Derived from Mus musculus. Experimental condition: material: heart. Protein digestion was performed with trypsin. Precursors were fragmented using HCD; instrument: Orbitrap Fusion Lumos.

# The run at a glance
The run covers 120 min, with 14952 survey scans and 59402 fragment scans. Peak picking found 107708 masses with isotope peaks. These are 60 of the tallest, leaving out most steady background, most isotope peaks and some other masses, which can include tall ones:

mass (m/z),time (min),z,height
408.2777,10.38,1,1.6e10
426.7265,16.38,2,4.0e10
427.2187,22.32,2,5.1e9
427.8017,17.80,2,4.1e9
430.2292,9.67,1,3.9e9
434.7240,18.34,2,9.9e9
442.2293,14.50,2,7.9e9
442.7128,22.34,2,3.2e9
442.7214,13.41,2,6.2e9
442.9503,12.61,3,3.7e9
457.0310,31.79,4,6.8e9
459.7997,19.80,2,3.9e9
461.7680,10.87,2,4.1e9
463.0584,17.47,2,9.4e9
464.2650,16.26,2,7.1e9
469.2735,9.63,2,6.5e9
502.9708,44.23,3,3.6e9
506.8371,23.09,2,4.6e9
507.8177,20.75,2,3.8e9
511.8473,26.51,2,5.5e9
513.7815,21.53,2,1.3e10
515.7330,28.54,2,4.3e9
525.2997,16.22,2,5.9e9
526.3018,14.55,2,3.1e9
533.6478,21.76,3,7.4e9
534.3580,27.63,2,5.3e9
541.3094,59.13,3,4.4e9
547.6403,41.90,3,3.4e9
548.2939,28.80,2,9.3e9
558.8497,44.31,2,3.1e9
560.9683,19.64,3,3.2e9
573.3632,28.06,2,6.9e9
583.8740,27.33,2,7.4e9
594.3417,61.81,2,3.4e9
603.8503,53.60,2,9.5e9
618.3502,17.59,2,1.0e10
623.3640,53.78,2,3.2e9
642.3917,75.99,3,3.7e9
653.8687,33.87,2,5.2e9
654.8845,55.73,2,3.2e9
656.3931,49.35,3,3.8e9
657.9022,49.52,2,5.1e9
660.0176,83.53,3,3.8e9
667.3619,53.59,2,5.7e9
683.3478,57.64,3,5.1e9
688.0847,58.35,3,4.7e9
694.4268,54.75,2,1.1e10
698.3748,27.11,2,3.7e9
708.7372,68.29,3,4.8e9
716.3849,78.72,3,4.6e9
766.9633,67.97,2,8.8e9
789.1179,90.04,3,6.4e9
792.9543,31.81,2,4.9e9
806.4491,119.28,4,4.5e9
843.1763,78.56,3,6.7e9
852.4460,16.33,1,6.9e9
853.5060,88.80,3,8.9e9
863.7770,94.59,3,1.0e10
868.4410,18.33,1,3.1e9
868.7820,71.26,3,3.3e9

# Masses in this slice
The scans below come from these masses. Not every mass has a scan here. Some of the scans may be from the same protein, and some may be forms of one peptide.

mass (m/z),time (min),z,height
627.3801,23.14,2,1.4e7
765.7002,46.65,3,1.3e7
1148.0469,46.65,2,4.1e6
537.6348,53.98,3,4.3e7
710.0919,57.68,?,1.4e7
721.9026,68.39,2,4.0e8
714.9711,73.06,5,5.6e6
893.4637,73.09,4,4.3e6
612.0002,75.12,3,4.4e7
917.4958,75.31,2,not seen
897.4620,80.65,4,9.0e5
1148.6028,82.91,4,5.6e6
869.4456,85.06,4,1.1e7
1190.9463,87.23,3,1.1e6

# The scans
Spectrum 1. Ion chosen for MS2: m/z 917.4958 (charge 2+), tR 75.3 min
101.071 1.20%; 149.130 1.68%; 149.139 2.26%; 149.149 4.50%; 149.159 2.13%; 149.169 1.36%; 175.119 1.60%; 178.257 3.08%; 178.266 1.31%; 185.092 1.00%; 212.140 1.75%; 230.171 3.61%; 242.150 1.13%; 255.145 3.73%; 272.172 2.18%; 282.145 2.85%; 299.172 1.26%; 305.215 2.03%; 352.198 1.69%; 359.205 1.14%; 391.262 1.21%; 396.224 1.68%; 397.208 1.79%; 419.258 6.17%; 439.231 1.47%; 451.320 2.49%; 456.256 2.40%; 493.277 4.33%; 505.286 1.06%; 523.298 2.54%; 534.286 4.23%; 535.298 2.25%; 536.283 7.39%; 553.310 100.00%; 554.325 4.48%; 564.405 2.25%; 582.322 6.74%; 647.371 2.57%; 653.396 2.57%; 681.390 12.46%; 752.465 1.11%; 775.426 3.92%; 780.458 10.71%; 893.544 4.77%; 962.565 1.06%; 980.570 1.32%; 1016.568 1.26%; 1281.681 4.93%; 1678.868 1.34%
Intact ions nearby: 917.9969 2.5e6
ID: (+304.21)-NYVVLSWDPPSPR
Posterior probability: 99%
Source protein: Myomesin 2 (Myom2, Q14BI5)
Fragment matches:
175.12  y1
272.17  y2
359.21  y3
456.26  y4
553.31  y5
419.26  b1
582.32  b2
681.39  b3
780.46  b4
893.54  b5
980.57  b6
1281.68  b8
255.15  y2-NH3
439.23  y4-NH3
535.30  y5-H2O
536.28  y5-NH3
962.57  b6-H2O
391.26  a1
554.33  a2
653.40  a3
752.47  a4
185.09  internal PS
282.15  internal PPS
305.22  cleaved tag

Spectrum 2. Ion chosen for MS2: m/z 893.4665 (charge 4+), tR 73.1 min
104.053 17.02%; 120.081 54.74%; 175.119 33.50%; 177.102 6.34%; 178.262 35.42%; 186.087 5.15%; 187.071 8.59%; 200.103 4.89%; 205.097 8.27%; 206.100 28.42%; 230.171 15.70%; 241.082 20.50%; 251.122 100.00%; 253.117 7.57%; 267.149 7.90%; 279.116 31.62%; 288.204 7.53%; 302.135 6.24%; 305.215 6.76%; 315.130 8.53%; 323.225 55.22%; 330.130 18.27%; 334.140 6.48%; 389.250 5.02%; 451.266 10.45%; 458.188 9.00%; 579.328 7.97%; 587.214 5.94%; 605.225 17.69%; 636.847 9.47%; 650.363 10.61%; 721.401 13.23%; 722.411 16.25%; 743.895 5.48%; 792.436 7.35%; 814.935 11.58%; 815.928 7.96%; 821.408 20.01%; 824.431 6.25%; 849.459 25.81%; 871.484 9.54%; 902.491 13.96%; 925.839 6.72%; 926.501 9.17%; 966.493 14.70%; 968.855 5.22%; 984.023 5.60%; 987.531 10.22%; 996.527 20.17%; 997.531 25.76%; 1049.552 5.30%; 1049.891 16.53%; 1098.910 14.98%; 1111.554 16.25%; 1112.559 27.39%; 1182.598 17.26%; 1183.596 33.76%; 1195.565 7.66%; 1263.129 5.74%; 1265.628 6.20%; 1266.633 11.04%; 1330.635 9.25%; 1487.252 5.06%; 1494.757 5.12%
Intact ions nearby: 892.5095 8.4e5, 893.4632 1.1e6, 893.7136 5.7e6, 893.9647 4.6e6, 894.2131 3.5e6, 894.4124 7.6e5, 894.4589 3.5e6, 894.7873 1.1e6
ID: (+304.21)-MFFGEGQASLSFSHLNK(+304.21)DDEGLYTLR
Posterior probability: 60%
Also possible: (+304.21)-QYGQTVATYESC(+57.02)STAAFK(+304.21)HGRTETIR (prob. 10%); another sequence or form (prob. 30%)
Source protein: Myomesin 2 (Myom2, Q14BI5), if the peptide is right
Fragment matches (first sequence):
175.12  y1
288.20  y2
389.25  y3
722.41  y6
966.49  y8
1494.76  y24++
104.05  immonium M
120.08  immonium F
305.22  cleaved tag

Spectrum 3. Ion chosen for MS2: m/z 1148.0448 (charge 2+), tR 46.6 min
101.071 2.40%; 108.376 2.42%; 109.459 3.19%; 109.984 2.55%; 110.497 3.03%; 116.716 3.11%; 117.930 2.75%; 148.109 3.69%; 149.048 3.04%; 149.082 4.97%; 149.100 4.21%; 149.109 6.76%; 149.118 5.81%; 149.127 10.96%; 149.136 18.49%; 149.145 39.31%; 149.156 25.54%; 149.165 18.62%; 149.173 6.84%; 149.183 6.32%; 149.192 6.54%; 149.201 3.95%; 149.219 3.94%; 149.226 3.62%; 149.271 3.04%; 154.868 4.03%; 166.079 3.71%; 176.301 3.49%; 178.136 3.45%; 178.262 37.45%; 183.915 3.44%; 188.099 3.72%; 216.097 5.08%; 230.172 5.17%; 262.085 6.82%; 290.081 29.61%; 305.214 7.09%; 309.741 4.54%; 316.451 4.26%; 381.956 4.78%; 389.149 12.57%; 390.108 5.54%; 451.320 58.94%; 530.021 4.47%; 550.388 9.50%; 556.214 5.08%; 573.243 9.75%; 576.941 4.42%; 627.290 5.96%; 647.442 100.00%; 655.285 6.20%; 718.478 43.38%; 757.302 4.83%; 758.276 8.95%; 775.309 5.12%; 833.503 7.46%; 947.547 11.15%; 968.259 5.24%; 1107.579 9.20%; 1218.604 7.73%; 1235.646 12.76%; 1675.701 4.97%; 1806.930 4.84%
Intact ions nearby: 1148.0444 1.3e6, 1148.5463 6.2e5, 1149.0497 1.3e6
ID: C(+57.02)EVGTNNWVQC(+57.02)NDAPVK(+304.21)
Posterior probability: 99%
Source protein: Myomesin 2 (Myom2, Q14BI5)
Fragment matches:
451.32  y1
550.39  y2
647.44  y3
718.48  y4
833.50  y5
947.55  y6
1107.58  y7
1235.65  y8
290.08  b2
389.15  b3
775.31  b7
1218.60  y8-NH3
758.28  b7-NH3
262.09  a2
216.10  internal TN
390.11  internal C(+57.02)ND
101.07  immonium Q
305.21  cleaved tag

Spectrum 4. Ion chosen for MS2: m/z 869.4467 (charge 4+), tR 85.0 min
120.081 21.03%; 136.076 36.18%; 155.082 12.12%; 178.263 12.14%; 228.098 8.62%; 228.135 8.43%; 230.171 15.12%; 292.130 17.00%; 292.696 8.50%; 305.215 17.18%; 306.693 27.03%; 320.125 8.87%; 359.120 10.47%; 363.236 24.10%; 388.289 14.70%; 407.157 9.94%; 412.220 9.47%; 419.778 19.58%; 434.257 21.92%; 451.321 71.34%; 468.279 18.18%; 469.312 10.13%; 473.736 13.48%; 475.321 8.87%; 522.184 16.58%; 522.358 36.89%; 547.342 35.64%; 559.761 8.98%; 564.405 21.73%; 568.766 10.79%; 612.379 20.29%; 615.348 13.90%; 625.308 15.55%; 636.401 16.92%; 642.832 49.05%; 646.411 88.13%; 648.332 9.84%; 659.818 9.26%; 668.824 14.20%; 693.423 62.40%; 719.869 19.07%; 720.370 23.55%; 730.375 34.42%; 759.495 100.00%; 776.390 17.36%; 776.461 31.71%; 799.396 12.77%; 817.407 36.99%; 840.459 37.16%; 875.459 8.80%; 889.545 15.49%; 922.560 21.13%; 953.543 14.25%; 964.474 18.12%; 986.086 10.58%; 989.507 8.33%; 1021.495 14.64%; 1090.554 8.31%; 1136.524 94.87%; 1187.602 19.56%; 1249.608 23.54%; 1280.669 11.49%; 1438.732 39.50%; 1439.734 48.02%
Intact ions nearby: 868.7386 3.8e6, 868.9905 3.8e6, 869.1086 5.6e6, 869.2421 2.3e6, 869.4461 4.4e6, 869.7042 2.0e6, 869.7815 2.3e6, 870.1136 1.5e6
ID: (+304.21)-EIVIYQDDLEGDVQ(+0.98)IPGPPTNVQASEVSR at M+1
Posterior probability: 55%
Also possible: (+304.21)-EIVIYQDDLEGDVQIPGPPTNVQASEVSR at M+2 (prob. 30%); another sequence or form (prob. 15%)
Source protein: Myomesin 2 (Myom2, Q14BI5)
Fragment matches (first sequence):
648.33  y6
776.39  y7
875.46  y8
989.51  y9
1090.55  y10
1187.60  y11
642.83  y12++
1438.73  y14
719.87  y14++
434.26  b1
547.34  b2
646.41  b3
759.50  b4
922.56  b5
1280.67  b8
359.12  internal QDD
407.16  internal YQD
412.22  internal PTNV
522.18  internal YQDD
136.08  immonium Y
305.22  cleaved tag
720.37  y14++ isotope
1439.73  y14 isotope

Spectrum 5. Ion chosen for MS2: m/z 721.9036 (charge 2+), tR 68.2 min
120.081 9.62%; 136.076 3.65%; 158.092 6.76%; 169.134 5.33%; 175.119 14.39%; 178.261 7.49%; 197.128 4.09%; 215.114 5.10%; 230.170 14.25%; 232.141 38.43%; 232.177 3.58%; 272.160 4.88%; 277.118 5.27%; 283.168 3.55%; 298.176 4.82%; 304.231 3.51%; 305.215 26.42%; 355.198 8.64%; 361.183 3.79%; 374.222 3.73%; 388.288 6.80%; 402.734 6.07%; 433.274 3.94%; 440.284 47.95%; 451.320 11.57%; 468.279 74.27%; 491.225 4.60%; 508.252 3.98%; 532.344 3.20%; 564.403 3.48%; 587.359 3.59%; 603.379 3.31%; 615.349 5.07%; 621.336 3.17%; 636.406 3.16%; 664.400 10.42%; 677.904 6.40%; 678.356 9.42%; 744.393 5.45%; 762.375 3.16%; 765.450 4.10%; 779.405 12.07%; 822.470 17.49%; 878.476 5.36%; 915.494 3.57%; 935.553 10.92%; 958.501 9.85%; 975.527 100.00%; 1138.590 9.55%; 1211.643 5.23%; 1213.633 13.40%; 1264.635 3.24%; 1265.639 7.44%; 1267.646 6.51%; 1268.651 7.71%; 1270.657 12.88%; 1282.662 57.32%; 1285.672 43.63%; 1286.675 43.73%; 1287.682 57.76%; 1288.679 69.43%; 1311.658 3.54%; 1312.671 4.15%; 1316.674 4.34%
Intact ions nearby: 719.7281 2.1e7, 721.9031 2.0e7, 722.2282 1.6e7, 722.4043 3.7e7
ID: (+304.21)-YPVTGLFEGR
Posterior probability: 99%
Source protein: Myomesin 2 (Myom2, Q14BI5)
Fragment matches:
175.12  y1
232.14  y2
361.18  y3
508.25  y4
621.34  y5
678.36  y6
779.41  y7
878.48  y8
975.53  y9
468.28  b1
664.40  b3
765.45  b4
822.47  b5
935.55  b6
158.09  y1-NH3
215.11  y2-NH3
491.23  y4-NH3
762.38  y7-NH3
958.50  y9-NH3
440.28  a1
636.41  a3
169.13  internal PV-CO
197.13  internal PV
272.16  internal TGL
277.12  internal FE
298.18  internal PVT
355.20  internal PVTG
615.35  internal PVTGLF
120.08  immonium F
136.08  immonium Y
305.22  cleaved tag

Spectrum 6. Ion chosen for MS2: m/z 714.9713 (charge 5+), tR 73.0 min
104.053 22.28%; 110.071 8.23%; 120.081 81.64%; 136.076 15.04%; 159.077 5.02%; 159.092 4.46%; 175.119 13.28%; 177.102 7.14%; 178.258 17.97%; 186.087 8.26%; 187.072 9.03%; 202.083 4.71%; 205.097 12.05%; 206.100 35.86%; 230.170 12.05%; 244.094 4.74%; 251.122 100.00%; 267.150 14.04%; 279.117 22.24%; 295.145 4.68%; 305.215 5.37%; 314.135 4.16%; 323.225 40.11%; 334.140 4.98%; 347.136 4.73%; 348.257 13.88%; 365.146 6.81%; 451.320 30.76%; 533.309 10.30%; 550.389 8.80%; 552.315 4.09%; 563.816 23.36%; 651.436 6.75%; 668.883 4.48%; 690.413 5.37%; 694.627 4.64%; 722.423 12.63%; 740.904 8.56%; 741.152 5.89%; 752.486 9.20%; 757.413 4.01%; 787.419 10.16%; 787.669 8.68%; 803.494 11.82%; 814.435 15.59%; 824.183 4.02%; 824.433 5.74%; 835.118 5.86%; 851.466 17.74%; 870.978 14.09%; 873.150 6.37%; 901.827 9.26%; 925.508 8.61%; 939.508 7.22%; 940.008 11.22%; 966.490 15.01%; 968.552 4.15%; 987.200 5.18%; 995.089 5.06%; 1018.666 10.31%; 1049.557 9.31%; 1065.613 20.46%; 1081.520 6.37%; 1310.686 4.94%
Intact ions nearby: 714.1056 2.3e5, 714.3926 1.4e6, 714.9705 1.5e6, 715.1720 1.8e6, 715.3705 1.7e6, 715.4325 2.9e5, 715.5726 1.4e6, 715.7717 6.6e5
ID: (+304.21)-MFFGEGQASLSFSHLNK(+304.21)DDEGLYTLR
Posterior probability: 90%
Source protein: Myomesin 2 (Myom2, Q14BI5)
Fragment matches:
175.12  y1
552.32  y4
722.42  y6
851.47  y7
966.49  y8
1081.52  y9
757.41  y10++
814.44  y11++
870.98  y12++
939.51  y13++
787.42  b4
244.09  internal GEG
334.14  internal FGE
104.05  immonium M
110.07  immonium H
120.08  immonium F
136.08  immonium Y
305.22  cleaved tag
940.01  y13++ isotope

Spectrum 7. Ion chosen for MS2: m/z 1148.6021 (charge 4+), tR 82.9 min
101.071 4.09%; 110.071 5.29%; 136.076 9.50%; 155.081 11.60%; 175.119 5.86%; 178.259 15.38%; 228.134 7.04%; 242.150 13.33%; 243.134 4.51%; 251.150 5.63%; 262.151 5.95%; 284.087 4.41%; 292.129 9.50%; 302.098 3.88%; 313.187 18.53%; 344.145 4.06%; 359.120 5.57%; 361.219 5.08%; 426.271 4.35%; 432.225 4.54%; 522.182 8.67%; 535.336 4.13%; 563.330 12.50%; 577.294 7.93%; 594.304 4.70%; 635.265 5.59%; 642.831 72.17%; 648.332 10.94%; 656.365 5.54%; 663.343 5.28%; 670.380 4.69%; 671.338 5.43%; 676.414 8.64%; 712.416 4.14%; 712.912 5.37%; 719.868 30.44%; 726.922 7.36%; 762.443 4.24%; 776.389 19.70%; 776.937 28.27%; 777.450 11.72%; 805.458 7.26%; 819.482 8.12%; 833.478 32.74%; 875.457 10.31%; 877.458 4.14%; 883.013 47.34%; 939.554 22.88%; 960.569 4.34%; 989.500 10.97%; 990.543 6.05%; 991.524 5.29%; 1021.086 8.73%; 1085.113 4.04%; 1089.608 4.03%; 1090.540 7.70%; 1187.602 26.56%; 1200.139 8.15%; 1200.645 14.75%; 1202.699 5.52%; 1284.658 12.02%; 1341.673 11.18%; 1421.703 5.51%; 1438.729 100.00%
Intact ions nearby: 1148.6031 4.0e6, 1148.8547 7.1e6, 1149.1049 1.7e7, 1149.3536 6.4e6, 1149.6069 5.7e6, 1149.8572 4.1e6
ID: LQAIHLEGEK(+304.21)EIVIYQDDLEGDVQIPGPPTNVQASEVSR
Posterior probability: 99%
Source protein: Myomesin 2 (Myom2, Q14BI5)
Fragment matches:
175.12  y1
262.15  y2
361.22  y3
577.29  y5
648.33  y6
776.39  y7
875.46  y8
989.50  y9
1090.54  y10
1187.60  y11
594.30  y11++
1284.66  y12
642.83  y12++
1341.67  y13
671.34  y13++
1438.73  y14
719.87  y14++
242.15  b2
313.19  b3
426.27  b4
563.33  b5
676.41  b6
805.46  b7
991.52  b9
712.42  b10++
776.94  b11++
833.48  b12++
883.01  b13++
939.55  b14++
1021.09  b15++
1085.11  b16++
1200.14  b18++
1421.70  y14-NH3
535.34  a5
155.08  internal PG
228.13  internal VQ
243.13  internal LE
251.15  internal IH
284.09  internal EGD-H2O
292.13  internal YQ
302.10  internal EGD
344.15  internal DDL
359.12  internal QDD
522.18  internal YQDD
101.07  immonium Q
110.07  immonium H
136.08  immonium Y
712.91  b10++ isotope
1200.65  b18++ isotope

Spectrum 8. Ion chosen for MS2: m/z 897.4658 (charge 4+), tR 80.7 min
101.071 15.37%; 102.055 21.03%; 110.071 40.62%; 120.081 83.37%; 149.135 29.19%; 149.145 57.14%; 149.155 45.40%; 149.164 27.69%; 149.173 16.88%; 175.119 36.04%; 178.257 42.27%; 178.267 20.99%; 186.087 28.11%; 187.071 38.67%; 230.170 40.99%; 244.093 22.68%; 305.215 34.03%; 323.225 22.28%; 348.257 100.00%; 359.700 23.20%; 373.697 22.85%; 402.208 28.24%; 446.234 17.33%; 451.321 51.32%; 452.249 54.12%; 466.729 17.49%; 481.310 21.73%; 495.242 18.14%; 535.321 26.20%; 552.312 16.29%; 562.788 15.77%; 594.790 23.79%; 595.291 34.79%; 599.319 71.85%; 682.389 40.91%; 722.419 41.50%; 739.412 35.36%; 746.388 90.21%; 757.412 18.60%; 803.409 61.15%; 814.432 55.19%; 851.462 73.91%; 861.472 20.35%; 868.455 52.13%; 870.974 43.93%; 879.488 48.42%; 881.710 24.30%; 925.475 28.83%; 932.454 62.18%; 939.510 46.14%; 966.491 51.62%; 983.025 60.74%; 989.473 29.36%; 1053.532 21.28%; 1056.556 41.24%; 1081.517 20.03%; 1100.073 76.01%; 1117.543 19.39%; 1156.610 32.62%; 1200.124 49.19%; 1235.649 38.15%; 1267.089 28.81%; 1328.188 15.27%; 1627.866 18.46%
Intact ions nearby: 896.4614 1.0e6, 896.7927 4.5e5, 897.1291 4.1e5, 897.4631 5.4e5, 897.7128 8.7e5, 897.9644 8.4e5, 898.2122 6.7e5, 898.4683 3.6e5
Against scan 6, this peptide measures about 16.01 Da heavier. Shared peaks include that scan's y6, y7, y8, y9, y10++, y11++, y12++ and y13++.
ID: (+304.21)-M(+15.99)FFGEGQASLSFSHLNK(+304.21)DDEGLYTLR
Posterior probability: 90%
Source protein: Myomesin 2 (Myom2, Q14BI5)
Fragment matches:
175.12  y1
552.31  y4
722.42  y6
851.46  y7
966.49  y8
1081.52  y9
757.41  y10++
1627.87  y11
814.43  y11++
870.97  y12++
939.51  y13++
983.03  y14++
1056.56  y15++
1100.07  y16++
1156.61  y17++
1200.12  y18++
1235.65  y19++
1328.19  y21++
452.25  b1
599.32  b2
746.39  b3
803.41  b4
932.45  b5
989.47  b6
535.32  b2-CH4SO
682.39  b3-CH4SO
739.41  b4-CH4SO
868.46  b5-CH4SO
925.48  b6-CH4SO
1053.53  b7-CH4SO
186.09  internal GQ
187.07  internal GE
244.09  internal GEG
101.07  immonium Q
102.06  immonium E
110.07  immonium H
120.08  immonium F
305.22  cleaved tag

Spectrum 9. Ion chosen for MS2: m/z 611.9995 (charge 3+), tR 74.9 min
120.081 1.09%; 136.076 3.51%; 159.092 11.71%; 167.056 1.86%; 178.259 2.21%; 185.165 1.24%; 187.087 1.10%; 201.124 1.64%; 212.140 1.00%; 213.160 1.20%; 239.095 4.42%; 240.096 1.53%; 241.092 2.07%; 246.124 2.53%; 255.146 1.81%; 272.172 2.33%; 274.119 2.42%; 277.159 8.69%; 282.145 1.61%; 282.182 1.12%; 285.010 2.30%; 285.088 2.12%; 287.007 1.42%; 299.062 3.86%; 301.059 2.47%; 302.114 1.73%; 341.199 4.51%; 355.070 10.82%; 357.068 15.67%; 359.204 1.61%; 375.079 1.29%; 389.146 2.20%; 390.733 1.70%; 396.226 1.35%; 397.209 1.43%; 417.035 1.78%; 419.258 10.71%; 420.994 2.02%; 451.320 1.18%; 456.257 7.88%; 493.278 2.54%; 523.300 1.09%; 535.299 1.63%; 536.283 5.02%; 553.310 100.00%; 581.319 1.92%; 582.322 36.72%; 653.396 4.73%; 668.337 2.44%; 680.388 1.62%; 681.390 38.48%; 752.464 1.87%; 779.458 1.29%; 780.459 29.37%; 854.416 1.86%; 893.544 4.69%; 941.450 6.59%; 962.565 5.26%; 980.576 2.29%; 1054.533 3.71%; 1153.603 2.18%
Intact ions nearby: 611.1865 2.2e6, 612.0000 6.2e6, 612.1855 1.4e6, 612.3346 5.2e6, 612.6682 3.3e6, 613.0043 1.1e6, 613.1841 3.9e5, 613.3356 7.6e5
Same neutral mass as scan 1, in a different charge state and at about the same time. Recurring here: that scan's b3, b4, b5, b6, y2, y3, y4 and y5.
ID: (+304.21)-NYVVLSWDPPSPR
Posterior probability: 99%
Source protein: Myomesin 2 (Myom2, Q14BI5)
Fragment matches:
272.17  y2
359.20  y3
456.26  y4
553.31  y5
277.16  y5++
668.34  y6
854.42  y7
941.45  y8
1054.53  y9
1153.60  y10
419.26  b1
582.32  b2
681.39  b3
780.46  b4
893.54  b5
980.58  b6
255.15  y2-NH3
535.30  y5-H2O
536.28  y5-NH3
962.57  b6-H2O
653.40  a3
752.46  a4
185.17  internal VL-CO
201.12  internal LS
213.16  internal VL
246.12  internal SW-CO
274.12  internal SW
282.15  internal PPS
302.11  internal WD
389.15  internal SWD
136.08  immonium Y
159.09  immonium W

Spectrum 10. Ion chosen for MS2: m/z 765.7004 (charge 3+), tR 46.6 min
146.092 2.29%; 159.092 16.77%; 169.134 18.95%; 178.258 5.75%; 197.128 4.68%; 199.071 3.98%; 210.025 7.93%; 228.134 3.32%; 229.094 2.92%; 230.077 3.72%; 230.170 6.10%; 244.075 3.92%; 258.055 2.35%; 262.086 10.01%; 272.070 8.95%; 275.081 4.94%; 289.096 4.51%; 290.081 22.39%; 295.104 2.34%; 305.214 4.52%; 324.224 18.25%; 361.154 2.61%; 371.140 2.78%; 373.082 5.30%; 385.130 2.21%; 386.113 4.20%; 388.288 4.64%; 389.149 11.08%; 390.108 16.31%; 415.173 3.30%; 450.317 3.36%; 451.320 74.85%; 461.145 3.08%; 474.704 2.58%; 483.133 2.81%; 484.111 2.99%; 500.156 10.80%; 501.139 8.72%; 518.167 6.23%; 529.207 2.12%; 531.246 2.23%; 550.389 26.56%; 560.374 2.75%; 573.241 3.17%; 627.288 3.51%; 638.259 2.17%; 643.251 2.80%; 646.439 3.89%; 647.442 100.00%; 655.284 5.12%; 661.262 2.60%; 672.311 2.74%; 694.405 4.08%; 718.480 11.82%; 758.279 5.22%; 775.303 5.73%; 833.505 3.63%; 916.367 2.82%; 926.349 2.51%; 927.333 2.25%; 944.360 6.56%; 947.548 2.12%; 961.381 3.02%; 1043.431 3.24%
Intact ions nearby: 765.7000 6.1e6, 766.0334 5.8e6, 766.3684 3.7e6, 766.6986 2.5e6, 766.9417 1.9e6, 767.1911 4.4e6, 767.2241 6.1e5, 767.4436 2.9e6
Same neutral mass as scan 3, at another charge and at about the same time. Recurring here: that scan's b3, b7, y1, y2, y3, y4, y5 and y6.
ID: C(+57.02)EVGTNNWVQC(+57.02)NDAPVK(+304.21)
Posterior probability: 99%
Source protein: Myomesin 2 (Myom2, Q14BI5)
Fragment matches:
451.32  y1
550.39  y2
647.44  y3
324.22  y3++
718.48  y4
833.51  y5
947.55  y6
290.08  b2
389.15  b3
661.26  b6
775.30  b7
961.38  b8
272.07  b2-H2O
371.14  b3-H2O
529.21  b5-H2O
643.25  b6-H2O
758.28  b7-NH3
944.36  b8-NH3
1043.43  b9-NH3
262.09  a2
361.15  a3
169.13  internal PV-CO
197.13  internal PV
228.13  internal VQ
229.09  internal NN
230.08  internal ND
275.08  internal C(+57.02)N
289.10  internal QC(+57.02)
390.11  internal C(+57.02)ND
415.17  internal NNW
461.15  internal C(+57.02)NDA
518.17  internal QC(+57.02)ND
159.09  immonium W
305.21  cleaved tag

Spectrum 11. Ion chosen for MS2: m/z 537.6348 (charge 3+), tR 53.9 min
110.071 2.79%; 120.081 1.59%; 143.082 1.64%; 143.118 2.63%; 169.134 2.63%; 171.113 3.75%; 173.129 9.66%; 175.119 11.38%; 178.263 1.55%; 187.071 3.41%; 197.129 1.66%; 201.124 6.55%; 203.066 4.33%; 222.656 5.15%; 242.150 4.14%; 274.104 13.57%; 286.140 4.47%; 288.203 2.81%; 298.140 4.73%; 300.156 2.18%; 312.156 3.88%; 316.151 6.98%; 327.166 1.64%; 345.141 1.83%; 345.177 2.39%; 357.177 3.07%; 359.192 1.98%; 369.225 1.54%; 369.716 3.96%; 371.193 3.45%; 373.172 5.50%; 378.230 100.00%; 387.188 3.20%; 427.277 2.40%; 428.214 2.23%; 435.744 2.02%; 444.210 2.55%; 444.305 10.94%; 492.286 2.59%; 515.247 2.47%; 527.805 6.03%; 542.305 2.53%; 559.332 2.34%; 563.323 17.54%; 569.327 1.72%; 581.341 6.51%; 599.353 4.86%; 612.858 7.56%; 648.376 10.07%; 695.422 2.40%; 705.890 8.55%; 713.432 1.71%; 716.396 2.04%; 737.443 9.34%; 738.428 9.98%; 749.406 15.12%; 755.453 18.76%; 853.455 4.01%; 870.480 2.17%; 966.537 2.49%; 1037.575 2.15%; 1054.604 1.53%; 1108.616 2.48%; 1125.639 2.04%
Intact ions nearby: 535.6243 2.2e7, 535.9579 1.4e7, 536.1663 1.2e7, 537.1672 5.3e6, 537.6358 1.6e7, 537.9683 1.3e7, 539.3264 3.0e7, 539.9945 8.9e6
ID: ISDAVAALDPVDLRR
Posterior probability: 99%
Source protein: Myomesin 2 (Myom2, Q14BI5)
Fragment matches:
175.12  y1
444.31  y3
222.66  y3++
559.33  y4
755.45  y6
378.23  y6++
870.48  y7
435.74  y7++
492.29  y8++
1054.60  y9
527.81  y9++
1125.64  y10
563.32  y10++
612.86  y11++
648.38  y12++
705.89  y13++
749.41  y14++
201.12  b2
316.15  b3
387.19  b4
427.28  y3-NH3
542.31  y4-NH3
737.44  y6-H2O
738.43  y6-NH3
369.23  y6-H2O++
369.72  y6-NH3++
853.46  y7-NH3
966.54  y8-NH3
1037.58  y9-NH3
1108.62  y10-NH3
298.14  b3-H2O
173.13  a2
359.19  a4
143.08  internal AA
143.12  internal AV-CO
169.13  internal PV-CO
171.11  internal AV
187.07  internal DA
197.13  internal PV
203.07  internal SD
242.15  internal AVA
274.10  internal SDA
286.14  internal DAV
300.16  internal ALD
312.16  internal DPV
357.18  internal DAVA
371.19  internal AALD
373.17  internal SDAV
581.34  internal PVDLR

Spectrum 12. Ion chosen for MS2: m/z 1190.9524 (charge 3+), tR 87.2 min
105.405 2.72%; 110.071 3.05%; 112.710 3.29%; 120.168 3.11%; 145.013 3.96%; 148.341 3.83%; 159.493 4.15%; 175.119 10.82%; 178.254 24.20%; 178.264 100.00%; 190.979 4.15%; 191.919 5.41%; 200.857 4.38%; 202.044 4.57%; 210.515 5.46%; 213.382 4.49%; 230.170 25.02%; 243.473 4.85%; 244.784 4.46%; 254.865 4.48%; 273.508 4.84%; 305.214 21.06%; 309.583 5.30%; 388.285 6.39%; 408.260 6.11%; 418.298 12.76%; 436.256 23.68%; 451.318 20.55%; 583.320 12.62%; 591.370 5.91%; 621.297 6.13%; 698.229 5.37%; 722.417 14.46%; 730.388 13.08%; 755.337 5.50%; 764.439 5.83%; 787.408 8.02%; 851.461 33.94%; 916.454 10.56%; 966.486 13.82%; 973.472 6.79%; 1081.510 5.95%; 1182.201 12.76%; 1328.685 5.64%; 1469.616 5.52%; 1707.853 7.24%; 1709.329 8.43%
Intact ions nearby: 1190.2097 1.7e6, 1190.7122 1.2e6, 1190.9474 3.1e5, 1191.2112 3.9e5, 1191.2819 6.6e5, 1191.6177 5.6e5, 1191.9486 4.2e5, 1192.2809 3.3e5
The same neutral mass as scan 6, in a different charge state, but 14 min later. The peaks in common include scan 6's b4, y1, y6, y7, y8 and y9.
ID: (+304.21)-MFFGEGQASLSFSHLNK(+304.21)DDEGLYTLR
Posterior probability: 90%
Source protein: Myomesin 2 (Myom2, Q14BI5)
Fragment matches:
175.12  y1
722.42  y6
851.46  y7
966.49  y8
1081.51  y9
436.26  b1
583.32  b2
730.39  b3
787.41  b4
916.45  b5
973.47  b6
408.26  a1
110.07  immonium H
305.21  cleaved tag

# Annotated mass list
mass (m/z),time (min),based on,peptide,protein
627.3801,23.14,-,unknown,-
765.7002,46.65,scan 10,C(+57.02)EVGTNNWVQC(+57.02)NDAPVK(+304.21),Myom2
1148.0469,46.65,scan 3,C(+57.02)EVGTNNWVQC(+57.02)NDAPVK(+304.21),Myom2
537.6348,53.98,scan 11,ISDAVAALDPVDLRR,Myom2
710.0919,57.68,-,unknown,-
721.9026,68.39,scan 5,(+304.21)-YPVTGLFEGR,Myom2
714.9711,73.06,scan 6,(+304.21)-MFFGEGQASLSFSHLNK(+304.21)DDEGLYTLR,Myom2
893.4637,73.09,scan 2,(+304.21)-MFFGEGQASLSFSHLNK(+304.21)DDEGLYTLR (uncertain),"Myom2, if the peptide is right"
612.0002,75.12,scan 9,(+304.21)-NYVVLSWDPPSPR,Myom2
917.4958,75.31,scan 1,(+304.21)-NYVVLSWDPPSPR,Myom2
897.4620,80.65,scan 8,(+304.21)-M(+15.99)FFGEGQASLSFSHLNK(+304.21)DDEGLYTLR,Myom2
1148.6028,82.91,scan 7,LQAIHLEGEK(+304.21)EIVIYQDDLEGDVQIPGPPTNVQASEVSR,Myom2
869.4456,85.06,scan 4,(+304.21)-EIVIYQDDLEGDVQ(+0.98)IPGPPTNVQASEVSR at M+1 (uncertain),Myom2
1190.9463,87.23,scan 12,(+304.21)-MFFGEGQASLSFSHLNK(+304.21)DDEGLYTLR,Myom2

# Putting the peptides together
- Scans 1, 3, 4, 5, 6, 7, 8, 9, 10, 11 and 12: 7 peptides of Myomesin 2 (Myom2, Q14BI5). These scans cover residues 331-356, 422-438, 442-451 and 471-537 of its 1463 residues. Scan 2 may belong here too.